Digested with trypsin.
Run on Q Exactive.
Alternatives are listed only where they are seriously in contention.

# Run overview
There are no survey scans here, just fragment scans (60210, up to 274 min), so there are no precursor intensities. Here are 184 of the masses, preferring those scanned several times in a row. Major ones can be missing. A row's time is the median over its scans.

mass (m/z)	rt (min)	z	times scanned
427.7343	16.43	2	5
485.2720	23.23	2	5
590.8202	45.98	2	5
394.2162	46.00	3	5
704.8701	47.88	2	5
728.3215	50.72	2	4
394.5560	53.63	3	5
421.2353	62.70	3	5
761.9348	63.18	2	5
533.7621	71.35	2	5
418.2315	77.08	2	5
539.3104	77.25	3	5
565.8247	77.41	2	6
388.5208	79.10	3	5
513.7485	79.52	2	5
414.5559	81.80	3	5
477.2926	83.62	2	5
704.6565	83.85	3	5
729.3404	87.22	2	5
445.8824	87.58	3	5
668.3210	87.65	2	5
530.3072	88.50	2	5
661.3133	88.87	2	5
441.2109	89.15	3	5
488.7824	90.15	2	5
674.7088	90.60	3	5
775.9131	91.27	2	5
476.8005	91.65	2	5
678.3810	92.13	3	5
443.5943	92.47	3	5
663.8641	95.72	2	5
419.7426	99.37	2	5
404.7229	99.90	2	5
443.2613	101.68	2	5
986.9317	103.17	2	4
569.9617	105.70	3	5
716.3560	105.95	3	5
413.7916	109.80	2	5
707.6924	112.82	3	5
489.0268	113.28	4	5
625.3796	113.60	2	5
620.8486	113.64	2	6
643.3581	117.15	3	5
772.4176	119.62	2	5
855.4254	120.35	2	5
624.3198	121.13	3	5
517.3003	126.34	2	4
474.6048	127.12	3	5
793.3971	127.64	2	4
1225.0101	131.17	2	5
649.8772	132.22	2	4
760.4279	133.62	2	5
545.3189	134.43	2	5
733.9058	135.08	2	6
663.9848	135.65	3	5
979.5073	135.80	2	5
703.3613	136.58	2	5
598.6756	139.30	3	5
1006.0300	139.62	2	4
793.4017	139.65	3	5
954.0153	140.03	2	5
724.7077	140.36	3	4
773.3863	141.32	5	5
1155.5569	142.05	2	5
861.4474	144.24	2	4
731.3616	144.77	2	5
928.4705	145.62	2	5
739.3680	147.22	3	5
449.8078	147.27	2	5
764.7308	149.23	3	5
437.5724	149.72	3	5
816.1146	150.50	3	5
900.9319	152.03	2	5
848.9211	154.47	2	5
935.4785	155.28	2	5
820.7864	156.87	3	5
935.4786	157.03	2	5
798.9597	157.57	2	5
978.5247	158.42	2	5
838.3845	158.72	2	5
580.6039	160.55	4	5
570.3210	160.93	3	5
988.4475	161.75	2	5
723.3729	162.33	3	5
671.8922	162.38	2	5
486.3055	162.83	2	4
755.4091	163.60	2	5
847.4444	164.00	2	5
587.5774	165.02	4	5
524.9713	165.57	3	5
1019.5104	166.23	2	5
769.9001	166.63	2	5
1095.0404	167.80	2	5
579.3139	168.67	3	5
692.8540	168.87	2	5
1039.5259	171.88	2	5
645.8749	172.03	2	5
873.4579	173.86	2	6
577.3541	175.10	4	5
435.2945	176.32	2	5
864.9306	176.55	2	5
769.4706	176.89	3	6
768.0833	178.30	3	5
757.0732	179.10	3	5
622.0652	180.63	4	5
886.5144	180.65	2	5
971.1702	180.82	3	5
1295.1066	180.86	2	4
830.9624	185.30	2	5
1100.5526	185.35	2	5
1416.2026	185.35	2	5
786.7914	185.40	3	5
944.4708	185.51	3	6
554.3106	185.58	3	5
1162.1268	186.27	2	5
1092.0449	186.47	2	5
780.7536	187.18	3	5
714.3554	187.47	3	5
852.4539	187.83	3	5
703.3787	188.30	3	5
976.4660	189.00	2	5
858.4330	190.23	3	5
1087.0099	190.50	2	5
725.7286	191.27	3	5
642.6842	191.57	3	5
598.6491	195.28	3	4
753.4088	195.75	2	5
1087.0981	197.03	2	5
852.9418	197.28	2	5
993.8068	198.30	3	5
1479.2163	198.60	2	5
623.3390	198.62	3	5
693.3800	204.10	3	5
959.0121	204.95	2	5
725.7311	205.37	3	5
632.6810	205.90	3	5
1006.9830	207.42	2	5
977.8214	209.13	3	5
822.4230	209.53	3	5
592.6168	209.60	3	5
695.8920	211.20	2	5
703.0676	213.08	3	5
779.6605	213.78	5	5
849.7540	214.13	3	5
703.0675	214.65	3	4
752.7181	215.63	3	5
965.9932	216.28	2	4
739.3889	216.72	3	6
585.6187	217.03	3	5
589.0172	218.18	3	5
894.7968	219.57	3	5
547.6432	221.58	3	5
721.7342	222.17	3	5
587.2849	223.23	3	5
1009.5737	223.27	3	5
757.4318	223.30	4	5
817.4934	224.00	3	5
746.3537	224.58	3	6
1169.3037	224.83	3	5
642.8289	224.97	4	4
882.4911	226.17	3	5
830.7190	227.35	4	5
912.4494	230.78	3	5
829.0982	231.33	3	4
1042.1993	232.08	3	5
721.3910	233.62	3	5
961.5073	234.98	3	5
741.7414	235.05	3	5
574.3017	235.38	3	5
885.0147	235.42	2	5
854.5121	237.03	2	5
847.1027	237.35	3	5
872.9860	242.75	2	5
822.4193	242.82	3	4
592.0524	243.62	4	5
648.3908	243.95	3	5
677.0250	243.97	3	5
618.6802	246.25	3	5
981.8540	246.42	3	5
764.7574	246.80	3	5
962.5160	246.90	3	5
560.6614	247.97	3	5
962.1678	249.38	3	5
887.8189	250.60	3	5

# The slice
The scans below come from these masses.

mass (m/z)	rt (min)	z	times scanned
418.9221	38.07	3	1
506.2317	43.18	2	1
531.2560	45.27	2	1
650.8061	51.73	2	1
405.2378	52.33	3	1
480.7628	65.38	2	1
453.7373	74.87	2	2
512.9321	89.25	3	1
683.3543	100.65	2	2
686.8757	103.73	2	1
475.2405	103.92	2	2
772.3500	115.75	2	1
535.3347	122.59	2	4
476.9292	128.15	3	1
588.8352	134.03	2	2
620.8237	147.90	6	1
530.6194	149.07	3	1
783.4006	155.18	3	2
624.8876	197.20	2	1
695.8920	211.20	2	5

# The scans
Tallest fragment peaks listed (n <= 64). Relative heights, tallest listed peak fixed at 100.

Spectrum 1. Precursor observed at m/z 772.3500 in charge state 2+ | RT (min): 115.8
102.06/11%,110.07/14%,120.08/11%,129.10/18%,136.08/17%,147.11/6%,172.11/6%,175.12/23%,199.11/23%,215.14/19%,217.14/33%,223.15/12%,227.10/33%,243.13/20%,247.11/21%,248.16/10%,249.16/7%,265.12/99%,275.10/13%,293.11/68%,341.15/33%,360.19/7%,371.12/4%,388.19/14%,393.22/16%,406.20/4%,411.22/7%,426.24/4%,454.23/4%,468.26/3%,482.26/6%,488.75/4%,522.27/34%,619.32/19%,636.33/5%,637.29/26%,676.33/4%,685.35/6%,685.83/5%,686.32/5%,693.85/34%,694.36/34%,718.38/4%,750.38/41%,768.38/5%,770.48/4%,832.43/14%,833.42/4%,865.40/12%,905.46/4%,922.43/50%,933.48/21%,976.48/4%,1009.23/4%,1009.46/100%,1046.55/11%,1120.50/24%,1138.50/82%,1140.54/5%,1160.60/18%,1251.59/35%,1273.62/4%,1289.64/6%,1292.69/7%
Shortlist: {"EYIESGDIDEAFR": "very high"}
Peak annotations:
102.06/11% a_1,110.07/14% n/a,120.08/11% imm(F),129.10/18% n/a,136.08/17% imm(Y),147.11/6% n/a,172.11/6% n/a,175.12/23% y_1,199.11/23% n/a,215.14/19% int(IE-CO),217.14/33% n/a,223.15/12% n/a,227.10/33% n/a,243.13/20% int(IE),247.11/21% n/a,248.16/10% n/a,249.16/7% n/a,265.12/99% a_2,275.10/13% b_2-H2O,293.11/68% b_2,341.15/33% n/a,360.19/7% n/a,371.12/4% n/a,388.19/14% b_3-H2O,393.22/16% y_3,406.20/4% b_3,411.22/7% n/a,426.24/4% n/a,454.23/4% n/a,468.26/3% n/a,482.26/6% n/a,488.75/4% n/a,522.27/34% y_4,619.32/19% n/a,636.33/5% n/a,637.29/26% y_5,676.33/4% n/a,685.35/6% n/a,685.83/5% n/a,686.32/5% n/a,693.85/34% n/a,694.36/34% n/a,718.38/4% n/a,750.38/41% y_6,768.38/5% n/a,770.48/4% n/a,832.43/14% n/a,833.42/4% n/a,865.40/12% y_7,905.46/4% n/a,922.43/50% y_8,933.48/21% n/a,976.48/4% n/a,1009.23/4% n/a,1009.46/100% y_9,1046.55/11% n/a,1120.50/24% y_10-H2O,1138.50/82% y_10,1140.54/5% n/a,1160.60/18% n/a,1251.59/35% y_11,1273.62/4% n/a,1289.64/6% n/a,1292.69/7% n/a

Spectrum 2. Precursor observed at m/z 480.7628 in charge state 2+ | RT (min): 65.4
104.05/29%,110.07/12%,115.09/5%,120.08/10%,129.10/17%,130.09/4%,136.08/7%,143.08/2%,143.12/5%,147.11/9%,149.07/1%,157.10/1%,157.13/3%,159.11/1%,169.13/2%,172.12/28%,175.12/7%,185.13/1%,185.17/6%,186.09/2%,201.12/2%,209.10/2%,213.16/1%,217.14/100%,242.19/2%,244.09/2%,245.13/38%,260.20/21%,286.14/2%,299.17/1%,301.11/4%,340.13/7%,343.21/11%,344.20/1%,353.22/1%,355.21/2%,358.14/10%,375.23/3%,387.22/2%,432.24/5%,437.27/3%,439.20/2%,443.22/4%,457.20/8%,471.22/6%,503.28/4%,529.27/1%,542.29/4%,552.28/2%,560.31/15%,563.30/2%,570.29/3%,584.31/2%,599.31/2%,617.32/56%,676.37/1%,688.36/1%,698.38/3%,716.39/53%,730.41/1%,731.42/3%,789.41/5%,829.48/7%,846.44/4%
Shortlist: {"MLVGGAGDIK": "very high"}
Peak annotations:
104.05/29% imm(M),110.07/12% n/a,115.09/5% n/a,120.08/10% n/a,129.10/17% y_1-H2O,130.09/4% y_1-NH3,136.08/7% n/a,143.08/2% n/a,143.12/5% n/a,147.11/9% y_1,149.07/1% n/a,157.10/1% int(VG),157.13/3% n/a,159.11/1% n/a,169.13/2% n/a,172.12/28% n/a,175.12/7% n/a,185.13/1% n/a,185.17/6% int(LV-CO),186.09/2% int(GGA),201.12/2% n/a,209.10/2% n/a,213.16/1% int(LV),217.14/100% a_2,242.19/2% y_2-H2O,244.09/2% int(AGD),245.13/38% b_2,260.20/21% y_2,286.14/2% int(GDI),299.17/1% n/a,301.11/4% int(GAGD),340.13/7% n/a,343.21/11% n/a,344.20/1% b_3,353.22/1% n/a,355.21/2% n/a,358.14/10% n/a,375.23/3% y_3,387.22/2% n/a,432.24/5% y_4,437.27/3% n/a,439.20/2% n/a,443.22/4% n/a,457.20/8% n/a,471.22/6% n/a,503.28/4% y_5,529.27/1% n/a,542.29/4% y_6-H2O,552.28/2% n/a,560.31/15% y_6,563.30/2% n/a,570.29/3% n/a,584.31/2% n/a,599.31/2% y_7-H2O,617.32/56% y_7,676.37/1% n/a,688.36/1% n/a,698.38/3% y_8-H2O,716.39/53% y_8,730.41/1% n/a,731.42/3% n/a,789.41/5% n/a,829.48/7% y_9,846.44/4% n/a

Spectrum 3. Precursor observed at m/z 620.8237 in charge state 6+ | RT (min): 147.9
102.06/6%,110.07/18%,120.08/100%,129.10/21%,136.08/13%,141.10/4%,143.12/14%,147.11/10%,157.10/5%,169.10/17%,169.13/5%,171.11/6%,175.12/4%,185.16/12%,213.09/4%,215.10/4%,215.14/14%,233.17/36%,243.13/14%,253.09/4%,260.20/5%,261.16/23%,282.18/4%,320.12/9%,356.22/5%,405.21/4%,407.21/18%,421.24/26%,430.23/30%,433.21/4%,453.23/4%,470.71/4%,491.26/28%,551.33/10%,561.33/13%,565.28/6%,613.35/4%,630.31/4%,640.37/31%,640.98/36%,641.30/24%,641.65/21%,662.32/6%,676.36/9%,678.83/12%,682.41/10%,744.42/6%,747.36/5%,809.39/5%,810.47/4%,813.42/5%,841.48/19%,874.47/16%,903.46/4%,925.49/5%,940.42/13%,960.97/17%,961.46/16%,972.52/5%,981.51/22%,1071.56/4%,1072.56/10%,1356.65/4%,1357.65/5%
Shortlist: {"FLVDSYNKPVPAILEIPSKDHPYDPAHDSVLSR": "high"}
Peak annotations:
102.06/6% imm(E),110.07/18% imm(H),120.08/100% imm(F),129.10/21% n/a,136.08/13% imm(Y),141.10/4% int(PA-CO),143.12/14% n/a,147.11/10% n/a,157.10/5% n/a,169.10/17% int(PA),169.13/5% n/a,171.11/6% n/a,175.12/4% y_1,185.16/12% n/a,213.09/4% int(DP),215.10/4% int(VD),215.14/14% int(LE-CO),233.17/36% a_2,243.13/14% int(LE),253.09/4% int(DH),260.20/5% n/a,261.16/23% b_2,282.18/4% int(PAI),320.12/9% n/a,356.22/5% int(ILE),405.21/4% n/a,407.21/18% y_7++,421.24/26% n/a,430.23/30% n/a,433.21/4% n/a,453.23/4% n/a,470.71/4% n/a,491.26/28% y_9++,551.33/10% n/a,561.33/13% y_5,565.28/6% int(PSKDH),613.35/4% n/a,630.31/4% y_11++,640.37/31% n/a,640.98/36% y_17+++,641.30/24% n/a,641.65/21% n/a,662.32/6% int(PSKDHP),676.36/9% y_6,678.83/12% y_12++,682.41/10% n/a,744.42/6% n/a,747.36/5% y_13++,809.39/5% n/a,810.47/4% n/a,813.42/5% y_7,841.48/19% n/a,874.47/16% n/a,903.46/4% n/a,925.49/5% n/a,940.42/13% n/a,960.97/17% y_17++,961.46/16% n/a,972.52/5% n/a,981.51/22% y_9,1071.56/4% n/a,1072.56/10% n/a,1356.65/4% y_12,1357.65/5% y_12 isotope

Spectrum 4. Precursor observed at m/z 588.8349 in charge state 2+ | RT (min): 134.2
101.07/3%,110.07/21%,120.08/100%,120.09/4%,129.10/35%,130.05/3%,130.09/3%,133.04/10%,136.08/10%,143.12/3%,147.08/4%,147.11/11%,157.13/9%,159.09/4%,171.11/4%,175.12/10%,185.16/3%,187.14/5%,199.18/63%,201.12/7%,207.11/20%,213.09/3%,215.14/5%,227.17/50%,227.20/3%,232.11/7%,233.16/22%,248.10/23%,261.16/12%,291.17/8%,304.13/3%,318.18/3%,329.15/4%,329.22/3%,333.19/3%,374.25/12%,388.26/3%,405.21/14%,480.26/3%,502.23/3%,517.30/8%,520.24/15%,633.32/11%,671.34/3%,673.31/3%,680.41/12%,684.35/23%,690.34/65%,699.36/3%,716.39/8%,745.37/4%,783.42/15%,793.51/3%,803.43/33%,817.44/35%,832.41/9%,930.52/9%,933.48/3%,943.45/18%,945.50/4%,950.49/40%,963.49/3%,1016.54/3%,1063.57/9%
Shortlist: {"ILFLGLDNSGK": "very high"}
Peak annotations:
101.07/3% n/a,110.07/21% n/a,120.08/100% imm(F),120.09/4% n/a,129.10/35% y_1-H2O,130.05/3% n/a,130.09/3% y_1-NH3,133.04/10% n/a,136.08/10% n/a,143.12/3% int(LG-CO),147.08/4% n/a,147.11/11% y_1,157.13/9% n/a,159.09/4% n/a,171.11/4% int(LG),175.12/10% n/a,185.16/3% n/a,187.14/5% n/a,199.18/63% a_2,201.12/7% n/a,207.11/20% n/a,213.09/3% n/a,215.14/5% n/a,227.17/50% b_2,227.20/3% n/a,232.11/7% n/a,233.16/22% int(LF-CO),248.10/23% n/a,261.16/12% int(LF),291.17/8% y_3,304.13/3% n/a,318.18/3% int(FLG),329.15/4% n/a,329.22/3% n/a,333.19/3% n/a,374.25/12% b_3,388.26/3% n/a,405.21/14% y_4,480.26/3% n/a,502.23/3% y_5-H2O,517.30/8% n/a,520.24/15% y_5,633.32/11% y_6,671.34/3% n/a,673.31/3% y_7-NH3,680.41/12% n/a,684.35/23% n/a,690.34/65% y_7,699.36/3% n/a,716.39/8% n/a,745.37/4% n/a,783.42/15% n/a,793.51/3% n/a,803.43/33% y_8,817.44/35% n/a,832.41/9% n/a,930.52/9% n/a,933.48/3% n/a,943.45/18% n/a,945.50/4% n/a,950.49/40% y_9,963.49/3% n/a,1016.54/3% n/a,1063.57/9% n/a

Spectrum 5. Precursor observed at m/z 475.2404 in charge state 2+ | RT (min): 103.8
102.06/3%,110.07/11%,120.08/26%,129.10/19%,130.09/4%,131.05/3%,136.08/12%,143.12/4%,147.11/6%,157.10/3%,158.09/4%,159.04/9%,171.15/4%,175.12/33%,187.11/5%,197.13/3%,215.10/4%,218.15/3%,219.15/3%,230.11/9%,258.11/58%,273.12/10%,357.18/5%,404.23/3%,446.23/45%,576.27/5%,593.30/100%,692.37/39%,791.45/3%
Shortlist: {"[Carbamyl]-DVVFGVDR": "high"}
Peak annotations:
102.06/3% n/a,110.07/11% n/a,120.08/26% imm(F),129.10/19% int(GV-CO),130.09/4% n/a,131.05/3% a_1,136.08/12% n/a,143.12/4% n/a,147.11/6% n/a,157.10/3% int(GV),158.09/4% y_1-NH3,159.04/9% b_1,171.15/4% n/a,175.12/33% y_1,187.11/5% int(VD-CO),197.13/3% n/a,215.10/4% int(VD),218.15/3% n/a,219.15/3% n/a,230.11/9% a_2,258.11/58% b_2,273.12/10% y_2-NH3,357.18/5% b_3,404.23/3% n/a,446.23/45% y_4,576.27/5% y_5-NH3,593.30/100% y_5,692.37/39% y_6,791.45/3% y_7

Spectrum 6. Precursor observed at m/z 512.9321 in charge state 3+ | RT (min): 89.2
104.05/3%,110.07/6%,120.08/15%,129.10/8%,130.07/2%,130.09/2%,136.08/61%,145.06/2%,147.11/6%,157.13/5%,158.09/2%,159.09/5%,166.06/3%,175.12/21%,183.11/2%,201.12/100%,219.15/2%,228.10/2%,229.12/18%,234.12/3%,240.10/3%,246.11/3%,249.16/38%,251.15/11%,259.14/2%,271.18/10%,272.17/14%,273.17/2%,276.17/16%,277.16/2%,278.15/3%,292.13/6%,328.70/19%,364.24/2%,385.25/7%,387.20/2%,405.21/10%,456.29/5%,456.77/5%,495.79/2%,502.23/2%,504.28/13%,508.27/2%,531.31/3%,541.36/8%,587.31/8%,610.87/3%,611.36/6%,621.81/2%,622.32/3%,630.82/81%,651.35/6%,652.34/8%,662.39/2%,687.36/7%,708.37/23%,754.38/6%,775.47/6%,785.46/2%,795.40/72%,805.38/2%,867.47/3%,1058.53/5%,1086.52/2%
Shortlist: {"YISGTMLDDRPIR": "very high"}
Peak annotations:
104.05/3% imm(M),110.07/6% n/a,120.08/15% n/a,129.10/8% n/a,130.07/2% n/a,130.09/2% n/a,136.08/61% imm(Y),145.06/2% int(SG),147.11/6% n/a,157.13/5% n/a,158.09/2% y_1-NH3,159.09/5% n/a,166.06/3% n/a,175.12/21% y_1,183.11/2% int(IS-H2O),201.12/100% int(IS),219.15/2% n/a,228.10/2% int(SGT-H2O),229.12/18% int(LD),234.12/3% n/a,240.10/3% n/a,246.11/3% int(SGT),249.16/38% a_2,251.15/11% n/a,259.14/2% b_2-H2O,271.18/10% y_4++,272.17/14% n/a,273.17/2% n/a,276.17/16% n/a,277.16/2% b_2,278.15/3% n/a,292.13/6% n/a,328.70/19% y_5++,364.24/2% n/a,385.25/7% y_3,387.20/2% n/a,405.21/10% n/a,456.29/5% n/a,456.77/5% n/a,495.79/2% n/a,502.23/2% n/a,504.28/13% n/a,508.27/2% y_8++,531.31/3% n/a,541.36/8% y_4,587.31/8% y_10++,610.87/3% n/a,611.36/6% n/a,621.81/2% y_11-H2O++,622.32/3% y_11-H2O++ isotope,630.82/81% y_11++,651.35/6% n/a,652.34/8% n/a,662.39/2% n/a,687.36/7% y_12++,708.37/23% n/a,754.38/6% y_6-NH3,775.47/6% n/a,785.46/2% n/a,795.40/72% n/a,805.38/2% n/a,867.47/3% y_7-NH3,1058.53/5% n/a,1086.52/2% n/a

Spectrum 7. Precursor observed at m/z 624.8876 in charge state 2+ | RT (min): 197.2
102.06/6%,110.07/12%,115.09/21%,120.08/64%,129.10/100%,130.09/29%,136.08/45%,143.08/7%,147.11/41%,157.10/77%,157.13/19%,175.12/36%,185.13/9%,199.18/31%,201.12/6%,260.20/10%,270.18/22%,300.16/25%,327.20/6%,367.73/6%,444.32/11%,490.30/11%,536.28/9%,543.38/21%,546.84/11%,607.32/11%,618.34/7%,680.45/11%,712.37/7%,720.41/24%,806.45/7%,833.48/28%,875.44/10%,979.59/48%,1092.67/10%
Shortlist: {"[Carbamyl]-LLGELHVALLK": "high"}
Peak annotations:
102.06/6% imm(E),110.07/12% imm(H),115.09/21% n/a,120.08/64% n/a,129.10/100% a_1,130.09/29% y_1-NH3,136.08/45% n/a,143.08/7% n/a,147.11/41% y_1,157.10/77% b_1,157.13/19% int(AL-CO),175.12/36% n/a,185.13/9% int(AL),199.18/31% n/a,201.12/6% n/a,260.20/10% y_2,270.18/22% b_2,300.16/25% int(LGE),327.20/6% b_3,367.73/6% n/a,444.32/11% y_4,490.30/11% y_9++,536.28/9% n/a,543.38/21% y_5,546.84/11% y_10++,607.32/11% n/a,618.34/7% n/a,680.45/11% y_6,712.37/7% n/a,720.41/24% n/a,806.45/7% n/a,833.48/28% n/a,875.44/10% n/a,979.59/48% y_9,1092.67/10% y_10

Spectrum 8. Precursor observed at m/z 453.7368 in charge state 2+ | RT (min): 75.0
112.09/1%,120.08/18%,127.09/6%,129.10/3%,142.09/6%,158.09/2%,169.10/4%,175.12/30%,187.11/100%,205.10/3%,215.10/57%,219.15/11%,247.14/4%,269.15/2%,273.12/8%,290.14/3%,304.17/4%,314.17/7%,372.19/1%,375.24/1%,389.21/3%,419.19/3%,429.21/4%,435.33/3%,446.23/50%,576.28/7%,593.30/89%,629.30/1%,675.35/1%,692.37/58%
Against scan 5, the neutral mass is about 43.01 Da lighter. The peaks in common include that scan's y_1, y_4, y_5 and y_6. Shifted by that mass: that scan's b_2 to 215.10, b_3 to 314.17.
Shortlist: {"DVVFGVDR": "very high"}
Peak annotations:
112.09/1% imm(R-NH3),120.08/18% imm(F),127.09/6% n/a,129.10/3% n/a,142.09/6% n/a,158.09/2% y_1-NH3,169.10/4% n/a,175.12/30% y_1,187.11/100% a_2,205.10/3% int(FG),215.10/57% b_2,219.15/11% int(VF-CO),247.14/4% int(VF),269.15/2% n/a,273.12/8% y_2-NH3,290.14/3% y_2,304.17/4% int(VFG),314.17/7% b_3,372.19/1% y_3-NH3,375.24/1% n/a,389.21/3% y_3,419.19/3% int(FGVD),429.21/4% y_4-NH3,435.33/3% n/a,446.23/50% y_4,576.28/7% y_5-NH3,593.30/89% y_5,629.30/1% n/a,675.35/1% y_6-NH3,692.37/58% y_6

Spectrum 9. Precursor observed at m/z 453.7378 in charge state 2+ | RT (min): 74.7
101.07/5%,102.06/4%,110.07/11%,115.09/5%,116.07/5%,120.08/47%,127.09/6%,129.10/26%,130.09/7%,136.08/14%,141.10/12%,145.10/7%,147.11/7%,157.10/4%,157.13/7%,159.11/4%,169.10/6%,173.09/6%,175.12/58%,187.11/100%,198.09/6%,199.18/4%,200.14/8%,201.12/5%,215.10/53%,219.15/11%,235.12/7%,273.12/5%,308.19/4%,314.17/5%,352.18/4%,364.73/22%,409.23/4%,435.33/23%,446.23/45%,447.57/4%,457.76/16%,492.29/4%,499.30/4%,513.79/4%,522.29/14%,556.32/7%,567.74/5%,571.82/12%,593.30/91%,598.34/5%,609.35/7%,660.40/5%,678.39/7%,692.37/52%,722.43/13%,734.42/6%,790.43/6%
Same precursor as scan 8 and at about the same time. Recurring here: that scan's b_2, b_3, y_1, y_4, y_5 and y_6.
Shortlist: {"DVVFGVDR": "high"}
Peak annotations:
101.07/5% n/a,102.06/4% n/a,110.07/11% n/a,115.09/5% n/a,116.07/5% n/a,120.08/47% imm(F),127.09/6% n/a,129.10/26% int(GV-CO),130.09/7% n/a,136.08/14% n/a,141.10/12% n/a,145.10/7% n/a,147.11/7% n/a,157.10/4% int(GV),157.13/7% n/a,159.11/4% n/a,169.10/6% n/a,173.09/6% n/a,175.12/58% y_1,187.11/100% a_2,198.09/6% n/a,199.18/4% n/a,200.14/8% n/a,201.12/5% n/a,215.10/53% b_2,219.15/11% n/a,235.12/7% n/a,273.12/5% y_2-NH3,308.19/4% n/a,314.17/5% b_3,352.18/4% n/a,364.73/22% n/a,409.23/4% n/a,435.33/23% n/a,446.23/45% y_4,447.57/4% n/a,457.76/16% n/a,492.29/4% n/a,499.30/4% n/a,513.79/4% n/a,522.29/14% n/a,556.32/7% n/a,567.74/5% n/a,571.82/12% n/a,593.30/91% y_5,598.34/5% n/a,609.35/7% n/a,660.40/5% n/a,678.39/7% n/a,692.37/52% y_6,722.43/13% n/a,734.42/6% n/a,790.43/6% n/a

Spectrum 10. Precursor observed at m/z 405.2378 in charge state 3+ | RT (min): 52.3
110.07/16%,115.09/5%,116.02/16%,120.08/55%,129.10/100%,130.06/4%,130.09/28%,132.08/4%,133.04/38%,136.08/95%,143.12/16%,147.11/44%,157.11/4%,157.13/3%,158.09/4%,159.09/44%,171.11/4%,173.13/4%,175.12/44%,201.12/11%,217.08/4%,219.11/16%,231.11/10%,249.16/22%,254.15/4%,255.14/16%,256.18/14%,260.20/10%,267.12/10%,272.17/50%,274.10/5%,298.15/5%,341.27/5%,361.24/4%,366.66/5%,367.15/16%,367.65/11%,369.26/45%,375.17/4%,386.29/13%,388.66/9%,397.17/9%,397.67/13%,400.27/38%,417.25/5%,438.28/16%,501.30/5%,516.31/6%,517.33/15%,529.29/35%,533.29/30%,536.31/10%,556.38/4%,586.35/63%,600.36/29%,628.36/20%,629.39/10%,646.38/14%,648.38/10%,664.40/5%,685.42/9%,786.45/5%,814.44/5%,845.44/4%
Shortlist: {"RVIC[Carbamidomethyl]VWKPR": "very high"}
Peak annotations:
110.07/16% n/a,115.09/5% n/a,116.02/16% n/a,120.08/55% b_2-NH3++,129.10/100% n/a,130.06/4% n/a,130.09/28% n/a,132.08/4% n/a,133.04/38% imm(C(cam)),136.08/95% n/a,143.12/16% n/a,147.11/44% n/a,157.11/4% y_1-H2O,157.13/3% n/a,158.09/4% y_1-NH3,159.09/44% imm(W),171.11/4% n/a,173.13/4% n/a,175.12/44% y_1,201.12/11% n/a,217.08/4% n/a,219.11/16% n/a,231.11/10% n/a,249.16/22% n/a,254.15/4% n/a,255.14/16% y_2-NH3,256.18/14% b_2,260.20/10% n/a,267.12/10% n/a,272.17/50% y_2,274.10/5% n/a,298.15/5% n/a,341.27/5% a_3,361.24/4% n/a,366.66/5% n/a,367.15/16% n/a,367.65/11% n/a,369.26/45% b_3,375.17/4% n/a,386.29/13% n/a,388.66/9% n/a,397.17/9% n/a,397.67/13% n/a,400.27/38% y_3,417.25/5% n/a,438.28/16% n/a,501.30/5% a_4,516.31/6% n/a,517.33/15% n/a,529.29/35% b_4,533.29/30% n/a,536.31/10% n/a,556.38/4% n/a,586.35/63% y_4,600.36/29% a_5,628.36/20% b_5,629.39/10% n/a,646.38/14% n/a,648.38/10% n/a,664.40/5% n/a,685.42/9% y_5,786.45/5% n/a,814.44/5% b_6,845.44/4% y_6

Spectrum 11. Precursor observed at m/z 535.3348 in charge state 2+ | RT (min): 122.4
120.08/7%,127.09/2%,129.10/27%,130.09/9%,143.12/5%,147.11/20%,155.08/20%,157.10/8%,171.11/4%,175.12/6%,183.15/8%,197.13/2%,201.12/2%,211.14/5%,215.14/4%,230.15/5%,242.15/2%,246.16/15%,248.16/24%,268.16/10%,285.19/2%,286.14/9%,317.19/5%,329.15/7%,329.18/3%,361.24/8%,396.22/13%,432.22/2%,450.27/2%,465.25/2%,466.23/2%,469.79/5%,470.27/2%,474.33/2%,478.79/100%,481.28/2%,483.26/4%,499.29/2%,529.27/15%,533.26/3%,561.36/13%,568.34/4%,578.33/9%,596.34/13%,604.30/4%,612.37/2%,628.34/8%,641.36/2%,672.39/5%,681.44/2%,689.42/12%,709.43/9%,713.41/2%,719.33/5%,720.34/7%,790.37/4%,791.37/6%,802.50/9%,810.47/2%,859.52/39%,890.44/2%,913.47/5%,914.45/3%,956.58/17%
Shortlist: {"IPGLQSLITK": "very high"}
Peak annotations:
120.08/7% n/a,127.09/2% int(PG-CO),129.10/27% y_1-H2O,130.09/9% y_1-NH3,143.12/5% int(GL-CO),147.11/20% y_1,155.08/20% int(PG),157.10/8% n/a,171.11/4% int(GL),175.12/6% n/a,183.15/8% a_2,197.13/2% int(IT-H2O),201.12/2% int(SL),211.14/5% b_2,215.14/4% int(IT),230.15/5% y_2-H2O,242.15/2% int(LQ),246.16/15% n/a,248.16/24% y_2,268.16/10% b_3,285.19/2% n/a,286.14/9% n/a,317.19/5% n/a,329.15/7% n/a,329.18/3% int(LQS),361.24/8% y_3,396.22/13% int(PGLQ),432.22/2% n/a,450.27/2% n/a,465.25/2% n/a,466.23/2% n/a,469.79/5% y_9-H2O++,470.27/2% n/a,474.33/2% y_4,478.79/100% y_9++,481.28/2% n/a,483.26/4% int(PGLQS),499.29/2% n/a,529.27/15% n/a,533.26/3% n/a,561.36/13% y_5,568.34/4% a_6,578.33/9% b_6-H2O,596.34/13% b_6,604.30/4% n/a,612.37/2% n/a,628.34/8% n/a,641.36/2% n/a,672.39/5% y_6-NH3,681.44/2% n/a,689.42/12% y_6,709.43/9% b_7,713.41/2% n/a,719.33/5% n/a,720.34/7% n/a,790.37/4% n/a,791.37/6% n/a,802.50/9% y_7,810.47/2% n/a,859.52/39% y_8,890.44/2% n/a,913.47/5% n/a,914.45/3% n/a,956.58/17% y_9

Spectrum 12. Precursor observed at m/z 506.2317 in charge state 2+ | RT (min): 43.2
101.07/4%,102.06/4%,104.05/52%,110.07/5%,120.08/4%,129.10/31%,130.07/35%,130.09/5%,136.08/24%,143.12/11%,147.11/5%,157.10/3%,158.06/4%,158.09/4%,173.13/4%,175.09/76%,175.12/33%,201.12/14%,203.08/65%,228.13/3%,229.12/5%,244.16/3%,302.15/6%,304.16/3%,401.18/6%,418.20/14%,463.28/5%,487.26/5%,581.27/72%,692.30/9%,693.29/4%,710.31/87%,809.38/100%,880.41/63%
Shortlist: {"MAVEYNER": "very high"}
Peak annotations:
101.07/4% n/a,102.06/4% imm(E),104.05/52% imm(M),110.07/5% n/a,120.08/4% n/a,129.10/31% n/a,130.07/35% n/a,130.09/5% n/a,136.08/24% imm(Y),143.12/11% n/a,147.11/5% n/a,157.10/3% n/a,158.06/4% n/a,158.09/4% y_1-NH3,173.13/4% n/a,175.09/76% a_2,175.12/33% y_1,201.12/14% int(VE-CO),203.08/65% b_2,228.13/3% n/a,229.12/5% int(VE),244.16/3% n/a,302.15/6% b_3,304.16/3% y_2,401.18/6% y_3-NH3,418.20/14% y_3,463.28/5% n/a,487.26/5% n/a,581.27/72% y_4,692.30/9% y_5-H2O,693.29/4% y_5-NH3,710.31/87% y_5,809.38/100% y_6,880.41/63% y_7

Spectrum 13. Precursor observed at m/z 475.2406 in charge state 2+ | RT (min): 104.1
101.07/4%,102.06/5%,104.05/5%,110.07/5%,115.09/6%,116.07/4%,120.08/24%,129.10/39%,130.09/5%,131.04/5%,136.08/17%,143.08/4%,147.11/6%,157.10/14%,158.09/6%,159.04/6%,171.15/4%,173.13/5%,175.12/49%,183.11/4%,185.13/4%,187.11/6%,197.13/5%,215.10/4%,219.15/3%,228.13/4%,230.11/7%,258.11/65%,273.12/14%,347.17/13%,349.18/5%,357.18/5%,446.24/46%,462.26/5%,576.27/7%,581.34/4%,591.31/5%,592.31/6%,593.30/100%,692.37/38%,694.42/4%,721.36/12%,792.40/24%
The same precursor as scan 5 and at about the same time. The peaks in common include scan 5's b_1, b_2, b_3, y_1, y_4, y_5 and y_6.
Shortlist: {"[Carbamyl]-DVVFGVDR": "high"}
Peak annotations:
101.07/4% n/a,102.06/5% n/a,104.05/5% n/a,110.07/5% n/a,115.09/6% n/a,116.07/4% n/a,120.08/24% imm(F),129.10/39% int(GV-CO),130.09/5% n/a,131.04/5% a_1,136.08/17% n/a,143.08/4% n/a,147.11/6% n/a,157.10/14% int(GV),158.09/6% y_1-NH3,159.04/6% b_1,171.15/4% n/a,173.13/5% n/a,175.12/49% y_1,183.11/4% n/a,185.13/4% n/a,187.11/6% int(VD-CO),197.13/5% n/a,215.10/4% int(VD),219.15/3% n/a,228.13/4% n/a,230.11/7% a_2,258.11/65% b_2,273.12/14% y_2-NH3,347.17/13% n/a,349.18/5% n/a,357.18/5% b_3,446.24/46% y_4,462.26/5% n/a,576.27/7% y_5-NH3,581.34/4% n/a,591.31/5% n/a,592.31/6% n/a,593.30/100% y_5,692.37/38% y_6,694.42/4% n/a,721.36/12% n/a,792.40/24% n/a

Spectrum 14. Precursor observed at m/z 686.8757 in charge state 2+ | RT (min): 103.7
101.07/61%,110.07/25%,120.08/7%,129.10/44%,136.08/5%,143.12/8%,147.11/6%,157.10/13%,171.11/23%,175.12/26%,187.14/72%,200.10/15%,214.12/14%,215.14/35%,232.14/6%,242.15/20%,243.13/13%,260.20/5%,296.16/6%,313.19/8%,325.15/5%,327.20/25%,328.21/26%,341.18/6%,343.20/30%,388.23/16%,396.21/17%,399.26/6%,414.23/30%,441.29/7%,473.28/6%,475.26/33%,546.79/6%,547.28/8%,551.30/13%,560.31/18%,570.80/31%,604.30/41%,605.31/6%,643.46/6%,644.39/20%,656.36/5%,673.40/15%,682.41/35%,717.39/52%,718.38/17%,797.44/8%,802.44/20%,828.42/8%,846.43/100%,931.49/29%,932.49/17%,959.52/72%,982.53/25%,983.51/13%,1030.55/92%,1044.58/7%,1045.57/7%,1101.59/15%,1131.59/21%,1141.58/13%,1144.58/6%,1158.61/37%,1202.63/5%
Shortlist: {"TLQAIELESGVGR": "very high"}
Peak annotations:
101.07/61% imm(Q),110.07/25% n/a,120.08/7% n/a,129.10/44% int(GV-CO),136.08/5% n/a,143.12/8% n/a,147.11/6% n/a,157.10/13% int(GV),171.11/23% n/a,175.12/26% y_1,187.14/72% a_2,200.10/15% int(QA),214.12/14% int(GVG),215.14/35% b_2,232.14/6% y_2,242.15/20% int(LQ),243.13/13% int(IE),260.20/5% n/a,296.16/6% n/a,313.19/8% int(LQA),325.15/5% n/a,327.20/25% n/a,328.21/26% n/a,341.18/6% n/a,343.20/30% b_3,388.23/16% y_4,396.21/17% n/a,399.26/6% n/a,414.23/30% b_4,441.29/7% n/a,473.28/6% n/a,475.26/33% y_5,546.79/6% n/a,547.28/8% n/a,551.30/13% n/a,560.31/18% n/a,570.80/31% y_11-H2O++,604.30/41% y_6,605.31/6% n/a,643.46/6% n/a,644.39/20% n/a,656.36/5% b_6,673.40/15% n/a,682.41/35% n/a,717.39/52% y_7,718.38/17% n/a,797.44/8% n/a,802.44/20% n/a,828.42/8% y_8-H2O,846.43/100% y_8,931.49/29% n/a,932.49/17% n/a,959.52/72% y_9,982.53/25% n/a,983.51/13% n/a,1030.55/92% y_10,1044.58/7% n/a,1045.57/7% n/a,1101.59/15% n/a,1131.59/21% n/a,1141.58/13% y_11-NH3,1144.58/6% n/a,1158.61/37% y_11,1202.63/5% n/a

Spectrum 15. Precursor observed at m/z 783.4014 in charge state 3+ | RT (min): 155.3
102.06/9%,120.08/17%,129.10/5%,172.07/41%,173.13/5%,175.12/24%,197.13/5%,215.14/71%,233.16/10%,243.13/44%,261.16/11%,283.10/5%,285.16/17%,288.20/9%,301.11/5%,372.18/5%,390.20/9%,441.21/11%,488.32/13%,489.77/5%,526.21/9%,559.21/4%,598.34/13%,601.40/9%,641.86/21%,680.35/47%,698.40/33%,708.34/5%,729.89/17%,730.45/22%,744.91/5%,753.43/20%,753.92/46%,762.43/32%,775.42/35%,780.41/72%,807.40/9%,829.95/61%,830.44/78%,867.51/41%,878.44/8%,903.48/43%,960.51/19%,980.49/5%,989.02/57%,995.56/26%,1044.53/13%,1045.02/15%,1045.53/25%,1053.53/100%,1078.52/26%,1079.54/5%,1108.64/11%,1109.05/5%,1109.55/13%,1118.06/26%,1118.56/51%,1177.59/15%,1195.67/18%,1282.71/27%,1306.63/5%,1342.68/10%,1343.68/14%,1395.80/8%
Shortlist: {"IEEGNFVTVPLRDEFLENAR": "very high"}
Peak annotations:
102.06/9% imm(E),120.08/17% imm(F),129.10/5% n/a,172.07/41% int(GN),173.13/5% n/a,175.12/24% y_1,197.13/5% int(VP),215.14/71% a_2,233.16/10% int(FL-CO),243.13/44% b_2,261.16/11% int(FL),283.10/5% int(EGN-H2O),285.16/17% n/a,288.20/9% n/a,301.11/5% int(EGN),372.18/5% b_3,390.20/9% int(EFL),441.21/11% n/a,488.32/13% n/a,489.77/5% n/a,526.21/9% b_5-NH3,559.21/4% n/a,598.34/13% n/a,601.40/9% n/a,641.86/21% n/a,680.35/47% y_11++,698.40/33% n/a,708.34/5% n/a,729.89/17% y_12++,730.45/22% n/a,744.91/5% n/a,753.43/20% n/a,753.92/46% n/a,762.43/32% n/a,775.42/35% n/a,780.41/72% y_13++,807.40/9% n/a,829.95/61% y_14++,830.44/78% y_14++ isotope,867.51/41% n/a,878.44/8% y_7,903.48/43% y_15++,960.51/19% y_16++,980.49/5% y_17-NH3++,989.02/57% y_17++,995.56/26% n/a,1044.53/13% y_18-H2O++,1045.02/15% y_18-NH3++,1045.53/25% n/a,1053.53/100% y_18++,1078.52/26% n/a,1079.54/5% n/a,1108.64/11% n/a,1109.05/5% y_19-H2O++,1109.55/13% y_19-NH3++,1118.06/26% y_19++,1118.56/51% y_19++ isotope,1177.59/15% n/a,1195.67/18% n/a,1282.71/27% n/a,1306.63/5% n/a,1342.68/10% y_11-NH3,1343.68/14% y_11-NH3 isotope,1395.80/8% n/a

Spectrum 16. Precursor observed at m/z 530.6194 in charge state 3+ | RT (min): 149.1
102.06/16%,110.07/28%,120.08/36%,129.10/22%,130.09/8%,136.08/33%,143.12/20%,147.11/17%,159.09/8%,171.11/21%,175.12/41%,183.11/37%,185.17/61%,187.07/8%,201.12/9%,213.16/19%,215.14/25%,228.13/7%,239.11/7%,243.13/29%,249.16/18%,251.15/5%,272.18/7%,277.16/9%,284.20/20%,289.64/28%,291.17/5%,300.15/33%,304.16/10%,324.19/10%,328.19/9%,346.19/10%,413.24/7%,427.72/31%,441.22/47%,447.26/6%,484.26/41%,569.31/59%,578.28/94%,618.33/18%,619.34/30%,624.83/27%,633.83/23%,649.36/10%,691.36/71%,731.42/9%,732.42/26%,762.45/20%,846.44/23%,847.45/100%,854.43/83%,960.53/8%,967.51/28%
Shortlist: {"[Gln->pyro-Glu]-QVLEGLLYLHHER": "very high"}
Peak annotations:
102.06/16% imm(E),110.07/28% imm(H),120.08/36% n/a,129.10/22% n/a,130.09/8% n/a,136.08/33% imm(Y),143.12/20% int(GL-CO),147.11/17% n/a,159.09/8% n/a,171.11/21% int(GL),175.12/41% y_1,183.11/37% a_2,185.17/61% int(VL-CO),187.07/8% int(EG),201.12/9% n/a,213.16/19% int(VL),215.14/25% int(LE-CO),228.13/7% n/a,239.11/7% n/a,243.13/29% int(LE),249.16/18% int(LY-CO),251.15/5% int(LH),272.18/7% n/a,277.16/9% int(LY),284.20/20% int(GLL),289.64/28% y_4++,291.17/5% n/a,300.15/33% int(LEG),304.16/10% y_2,324.19/10% b_3,328.19/9% n/a,346.19/10% y_5++,413.24/7% int(LEGL),427.72/31% y_6++,441.22/47% y_3,447.26/6% int(GLLY),484.26/41% y_7++,569.31/59% y_9++,578.28/94% y_4,618.33/18% n/a,619.34/30% n/a,624.83/27% y_10-H2O++,633.83/23% y_10++,649.36/10% n/a,691.36/71% y_5,731.42/9% n/a,732.42/26% n/a,762.45/20% n/a,846.44/23% n/a,847.45/100% n/a,854.43/83% y_6,960.53/8% n/a,967.51/28% y_7

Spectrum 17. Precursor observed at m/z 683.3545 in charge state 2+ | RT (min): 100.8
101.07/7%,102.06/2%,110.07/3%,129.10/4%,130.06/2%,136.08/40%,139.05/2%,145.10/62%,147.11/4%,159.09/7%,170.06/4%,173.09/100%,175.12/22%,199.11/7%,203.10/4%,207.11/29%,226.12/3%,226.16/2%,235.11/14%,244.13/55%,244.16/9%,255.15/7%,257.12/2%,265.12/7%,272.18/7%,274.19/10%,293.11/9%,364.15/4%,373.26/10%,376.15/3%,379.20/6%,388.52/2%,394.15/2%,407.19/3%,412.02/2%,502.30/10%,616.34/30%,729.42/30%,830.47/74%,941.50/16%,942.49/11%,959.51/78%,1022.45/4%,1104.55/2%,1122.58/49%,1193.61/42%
Shortlist: {"TAAYETLNEVVR": "very high"}
Peak annotations:
101.07/7% n/a,102.06/2% imm(E),110.07/3% n/a,129.10/4% n/a,130.06/2% n/a,136.08/40% imm(Y),139.05/2% n/a,145.10/62% a_2,147.11/4% n/a,159.09/7% n/a,170.06/4% n/a,173.09/100% b_2,175.12/22% y_1,199.11/7% n/a,203.10/4% n/a,207.11/29% int(AY-CO),226.12/3% b_3-H2O,226.16/2% n/a,235.11/14% int(AY),244.13/55% b_3,244.16/9% n/a,255.15/7% n/a,257.12/2% n/a,265.12/7% int(YE-CO),272.18/7% n/a,274.19/10% y_2,293.11/9% int(YE),364.15/4% int(AYE),373.26/10% y_3,376.15/3% n/a,379.20/6% a_4,388.52/2% n/a,394.15/2% n/a,407.19/3% b_4,412.02/2% n/a,502.30/10% y_4,616.34/30% y_5,729.42/30% y_6,830.47/74% y_7,941.50/16% y_8-H2O,942.49/11% y_8-NH3,959.51/78% y_8,1022.45/4% n/a,1104.55/2% n/a,1122.58/49% y_9,1193.61/42% y_10

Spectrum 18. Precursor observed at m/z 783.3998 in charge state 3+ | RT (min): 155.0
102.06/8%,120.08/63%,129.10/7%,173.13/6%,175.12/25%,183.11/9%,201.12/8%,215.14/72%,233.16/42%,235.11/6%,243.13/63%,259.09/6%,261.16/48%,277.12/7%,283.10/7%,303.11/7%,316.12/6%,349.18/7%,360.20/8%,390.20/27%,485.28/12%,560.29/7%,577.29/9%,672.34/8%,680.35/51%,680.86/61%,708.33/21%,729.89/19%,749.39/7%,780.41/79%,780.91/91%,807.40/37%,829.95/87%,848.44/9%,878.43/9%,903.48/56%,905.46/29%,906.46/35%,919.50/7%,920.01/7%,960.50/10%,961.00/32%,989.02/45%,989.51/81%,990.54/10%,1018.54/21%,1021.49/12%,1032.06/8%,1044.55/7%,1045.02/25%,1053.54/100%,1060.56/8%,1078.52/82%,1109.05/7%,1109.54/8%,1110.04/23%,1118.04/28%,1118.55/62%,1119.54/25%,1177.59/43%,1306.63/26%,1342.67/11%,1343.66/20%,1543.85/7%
The same precursor as scan 15 and at about the same time. The peaks in common include that scan's y_12++, y_13++, y_14++, y_15++, y_16++, y_17++, y_18++ and y_19++.
Shortlist: {"IEEGNFVTVPLRDEFLENAR": "very high"}
Peak annotations:
102.06/8% imm(E),120.08/63% imm(F),129.10/7% n/a,173.13/6% int(VT-CO),175.12/25% y_1,183.11/9% int(VT-H2O),201.12/8% int(VT),215.14/72% a_2,233.16/42% int(FL-CO),235.11/6% n/a,243.13/63% b_2,259.09/6% int(EE),261.16/48% int(FL),277.12/7% int(EF),283.10/7% n/a,303.11/7% n/a,316.12/6% int(EEG),349.18/7% n/a,360.20/8% y_3,390.20/27% int(EFL),485.28/12% n/a,560.29/7% n/a,577.29/9% n/a,672.34/8% n/a,680.35/51% y_11++,680.86/61% n/a,708.33/21% n/a,729.89/19% y_12++,749.39/7% y_6,780.41/79% y_13++,780.91/91% y_13++ isotope,807.40/37% n/a,829.95/87% y_14++,848.44/9% n/a,878.43/9% y_7,903.48/56% y_15++,905.46/29% n/a,906.46/35% n/a,919.50/7% n/a,920.01/7% n/a,960.50/10% y_16++,961.00/32% n/a,989.02/45% y_17++,989.51/81% y_17++ isotope,990.54/10% n/a,1018.54/21% n/a,1021.49/12% n/a,1032.06/8% n/a,1044.55/7% n/a,1045.02/25% y_18-NH3++,1053.54/100% y_18++,1060.56/8% n/a,1078.52/82% b_19-H2O++,1109.05/7% y_19-H2O++,1109.54/8% y_19-NH3++,1110.04/23% n/a,1118.04/28% y_19++,1118.55/62% y_19++ isotope,1119.54/25% n/a,1177.59/43% n/a,1306.63/26% n/a,1342.67/11% y_11-NH3,1343.66/20% n/a,1543.85/7% n/a

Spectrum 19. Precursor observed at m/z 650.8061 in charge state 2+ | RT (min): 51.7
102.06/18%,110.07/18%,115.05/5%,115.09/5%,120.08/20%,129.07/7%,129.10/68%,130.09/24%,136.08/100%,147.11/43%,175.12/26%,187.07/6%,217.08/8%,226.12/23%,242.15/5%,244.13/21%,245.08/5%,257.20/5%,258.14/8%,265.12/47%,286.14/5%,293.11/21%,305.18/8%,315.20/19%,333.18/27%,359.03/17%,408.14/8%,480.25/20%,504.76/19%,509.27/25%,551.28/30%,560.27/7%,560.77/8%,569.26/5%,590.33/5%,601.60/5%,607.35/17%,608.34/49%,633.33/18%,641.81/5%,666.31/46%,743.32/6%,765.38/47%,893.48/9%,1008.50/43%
Shortlist: {"YEDKVDAFGEK": "very high"}
Peak annotations:
102.06/18% imm(E),110.07/18% n/a,115.05/5% n/a,115.09/5% n/a,120.08/20% imm(F),129.07/7% n/a,129.10/68% y_1-H2O,130.09/24% y_1-NH3,136.08/100% imm(Y),147.11/43% y_1,175.12/26% n/a,187.07/6% int(DA),217.08/8% int(ED-CO),226.12/23% n/a,242.15/5% n/a,244.13/21% int(DK),245.08/5% int(ED),257.20/5% n/a,258.14/8% y_2-H2O,265.12/47% a_2,286.14/5% int(VDA),293.11/21% b_2,305.18/8% n/a,315.20/19% n/a,333.18/27% y_3,359.03/17% n/a,408.14/8% b_3,480.25/20% y_4,504.76/19% y_9++,509.27/25% n/a,551.28/30% y_5,560.27/7% y_10-H2O++,560.77/8% y_10-NH3++,569.26/5% n/a,590.33/5% n/a,601.60/5% n/a,607.35/17% n/a,608.34/49% n/a,633.33/18% n/a,641.81/5% p-H2O++,666.31/46% y_6,743.32/6% n/a,765.38/47% y_7,893.48/9% y_8,1008.50/43% y_9

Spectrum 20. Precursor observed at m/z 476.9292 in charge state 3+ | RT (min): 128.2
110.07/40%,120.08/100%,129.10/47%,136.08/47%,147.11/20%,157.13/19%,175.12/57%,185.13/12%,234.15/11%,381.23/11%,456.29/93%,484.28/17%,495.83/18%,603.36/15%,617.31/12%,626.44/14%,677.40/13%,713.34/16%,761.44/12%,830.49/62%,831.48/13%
Shortlist: {"LANYHNLFPALR": "very high"}
Peak annotations:
110.07/40% imm(H),120.08/100% imm(F),129.10/47% n/a,136.08/47% imm(Y),147.11/20% n/a,157.13/19% a_2,175.12/57% y_1,185.13/12% b_2,234.15/11% n/a,381.23/11% n/a,456.29/93% y_4,484.28/17% y_8++,495.83/18% n/a,603.36/15% y_5,617.31/12% n/a,626.44/14% n/a,677.40/13% n/a,713.34/16% b_6,761.44/12% n/a,830.49/62% y_7,831.48/13% n/a

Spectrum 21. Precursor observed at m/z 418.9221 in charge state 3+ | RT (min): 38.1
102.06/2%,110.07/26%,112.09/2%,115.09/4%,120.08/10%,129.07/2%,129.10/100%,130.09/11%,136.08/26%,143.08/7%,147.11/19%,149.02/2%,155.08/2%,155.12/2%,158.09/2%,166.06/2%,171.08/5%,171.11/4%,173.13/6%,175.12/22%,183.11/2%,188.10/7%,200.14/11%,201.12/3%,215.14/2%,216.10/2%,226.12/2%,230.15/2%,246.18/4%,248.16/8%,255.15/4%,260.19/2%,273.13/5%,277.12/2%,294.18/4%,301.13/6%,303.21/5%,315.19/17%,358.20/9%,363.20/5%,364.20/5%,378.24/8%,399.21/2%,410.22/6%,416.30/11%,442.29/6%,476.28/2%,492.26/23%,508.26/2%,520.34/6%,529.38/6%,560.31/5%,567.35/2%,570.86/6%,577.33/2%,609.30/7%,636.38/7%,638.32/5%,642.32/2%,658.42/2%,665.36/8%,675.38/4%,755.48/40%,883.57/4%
Shortlist: {"NTGVKPEILKR": "very high"}
Peak annotations:
102.06/2% imm(E),110.07/26% n/a,112.09/2% imm(R-NH3),115.09/4% n/a,120.08/10% n/a,129.07/2% n/a,129.10/100% n/a,130.09/11% n/a,136.08/26% n/a,143.08/7% n/a,147.11/19% n/a,149.02/2% n/a,155.08/2% n/a,155.12/2% n/a,158.09/2% y_1-NH3,166.06/2% n/a,171.08/5% n/a,171.11/4% n/a,173.13/6% n/a,175.12/22% y_1,183.11/2% n/a,188.10/7% a_2,200.14/11% y_3-NH3++,201.12/3% n/a,215.14/2% n/a,216.10/2% b_2,226.12/2% n/a,230.15/2% n/a,246.18/4% n/a,248.16/8% n/a,255.15/4% n/a,260.19/2% n/a,273.13/5% n/a,277.12/2% n/a,294.18/4% n/a,301.13/6% n/a,303.21/5% y_2,315.19/17% n/a,358.20/9% n/a,363.20/5% n/a,364.20/5% n/a,378.24/8% y_6++,399.21/2% n/a,410.22/6% n/a,416.30/11% y_3,442.29/6% y_7++,476.28/2% n/a,492.26/23% n/a,508.26/2% n/a,520.34/6% y_9++,529.38/6% y_4,560.31/5% n/a,567.35/2% n/a,570.86/6% y_10++,577.33/2% n/a,609.30/7% n/a,636.38/7% n/a,638.32/5% n/a,642.32/2% n/a,658.42/2% y_5,665.36/8% n/a,675.38/4% n/a,755.48/40% y_6,883.57/4% y_7

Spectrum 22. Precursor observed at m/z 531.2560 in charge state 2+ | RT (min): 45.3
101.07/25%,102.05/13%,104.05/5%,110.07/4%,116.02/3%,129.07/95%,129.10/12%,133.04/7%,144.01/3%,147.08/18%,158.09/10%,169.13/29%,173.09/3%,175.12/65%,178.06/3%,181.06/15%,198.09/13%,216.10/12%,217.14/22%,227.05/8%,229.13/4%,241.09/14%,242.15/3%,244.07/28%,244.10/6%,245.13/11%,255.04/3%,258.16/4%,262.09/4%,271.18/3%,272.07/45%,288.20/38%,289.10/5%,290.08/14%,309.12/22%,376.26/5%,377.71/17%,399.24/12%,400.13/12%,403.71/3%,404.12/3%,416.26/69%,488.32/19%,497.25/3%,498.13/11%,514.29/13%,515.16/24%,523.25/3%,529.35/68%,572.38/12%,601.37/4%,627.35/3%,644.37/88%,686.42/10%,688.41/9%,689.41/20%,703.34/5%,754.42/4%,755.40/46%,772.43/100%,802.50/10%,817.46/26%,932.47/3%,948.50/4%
Shortlist: {"EC[Carbamidomethyl]QDIQLR": "very high"}
Peak annotations:
101.07/25% imm(Q),102.05/13% a_1,104.05/5% n/a,110.07/4% n/a,116.02/3% n/a,129.07/95% n/a,129.10/12% n/a,133.04/7% imm(C(cam)),144.01/3% n/a,147.08/18% n/a,158.09/10% y_1-NH3,169.13/29% n/a,173.09/3% n/a,175.12/65% y_1,178.06/3% n/a,181.06/15% n/a,198.09/13% n/a,216.10/12% n/a,217.14/22% n/a,227.05/8% n/a,229.13/4% n/a,241.09/14% n/a,242.15/3% int(IQ),244.07/28% n/a,244.10/6% n/a,245.13/11% n/a,255.04/3% n/a,258.16/4% n/a,262.09/4% a_2,271.18/3% y_2-NH3,272.07/45% b_2-H2O,288.20/38% y_2,289.10/5% int(C[Carbamidomethyl]Q),290.08/14% b_2,309.12/22% n/a,376.26/5% n/a,377.71/17% y_6-H2O++,399.24/12% y_3-NH3,400.13/12% b_3-H2O,403.71/3% n/a,404.12/3% int(C[Carbamidomethyl]QD),416.26/69% y_3,488.32/19% n/a,497.25/3% n/a,498.13/11% n/a,514.29/13% n/a,515.16/24% b_4-H2O,523.25/3% n/a,529.35/68% y_4,572.38/12% n/a,601.37/4% n/a,627.35/3% y_5-NH3,644.37/88% y_5,686.42/10% n/a,688.41/9% n/a,689.41/20% n/a,703.34/5% n/a,754.42/4% y_6-H2O,755.40/46% y_6-NH3,772.43/100% y_6,802.50/10% n/a,817.46/26% n/a,932.47/3% y_7,948.50/4% n/a

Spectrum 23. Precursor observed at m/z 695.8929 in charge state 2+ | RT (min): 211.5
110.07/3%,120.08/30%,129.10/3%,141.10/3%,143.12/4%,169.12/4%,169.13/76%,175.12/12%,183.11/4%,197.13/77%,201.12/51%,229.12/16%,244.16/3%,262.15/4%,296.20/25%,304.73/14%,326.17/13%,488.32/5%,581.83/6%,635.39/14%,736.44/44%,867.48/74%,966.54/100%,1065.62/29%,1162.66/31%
Shortlist: {"DLPVVMTFLISR": "very high"}
Peak annotations:
110.07/3% n/a,120.08/30% imm(F),129.10/3% n/a,141.10/3% n/a,143.12/4% n/a,169.12/4% n/a,169.13/76% int(PV-CO),175.12/12% y_1,183.11/4% n/a,197.13/77% int(PV),201.12/51% a_2,229.12/16% b_2,244.16/3% n/a,262.15/4% y_2,296.20/25% int(PVV),304.73/14% n/a,326.17/13% b_3,488.32/5% y_4,581.83/6% y_10++,635.39/14% y_5,736.44/44% y_6,867.48/74% y_7,966.54/100% y_8,1065.62/29% y_9,1162.66/31% y_10

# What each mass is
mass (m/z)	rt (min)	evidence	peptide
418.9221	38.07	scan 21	NTGVKPEILKR
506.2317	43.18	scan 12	MAVEYNER
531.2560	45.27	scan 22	EC[Carbamidomethyl]QDIQLR
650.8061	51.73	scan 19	YEDKVDAFGEK
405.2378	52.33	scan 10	RVIC[Carbamidomethyl]VWKPR
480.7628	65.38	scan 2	MLVGGAGDIK
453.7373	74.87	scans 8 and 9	DVVFGVDR
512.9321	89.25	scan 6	YISGTMLDDRPIR
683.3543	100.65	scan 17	TAAYETLNEVVR
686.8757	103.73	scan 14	TLQAIELESGVGR
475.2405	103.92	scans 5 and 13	[Carbamyl]-DVVFGVDR
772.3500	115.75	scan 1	EYIESGDIDEAFR
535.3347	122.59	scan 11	IPGLQSLITK
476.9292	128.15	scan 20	LANYHNLFPALR
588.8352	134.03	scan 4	ILFLGLDNSGK
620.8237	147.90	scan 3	FLVDSYNKPVPAILEIPSKDHPYDPAHDSVLSR
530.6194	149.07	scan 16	[Gln->pyro-Glu]-QVLEGLLYLHHER
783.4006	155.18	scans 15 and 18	IEEGNFVTVPLRDEFLENAR
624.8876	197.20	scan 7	[Carbamyl]-LLGELHVALLK
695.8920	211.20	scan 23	DLPVVMTFLISR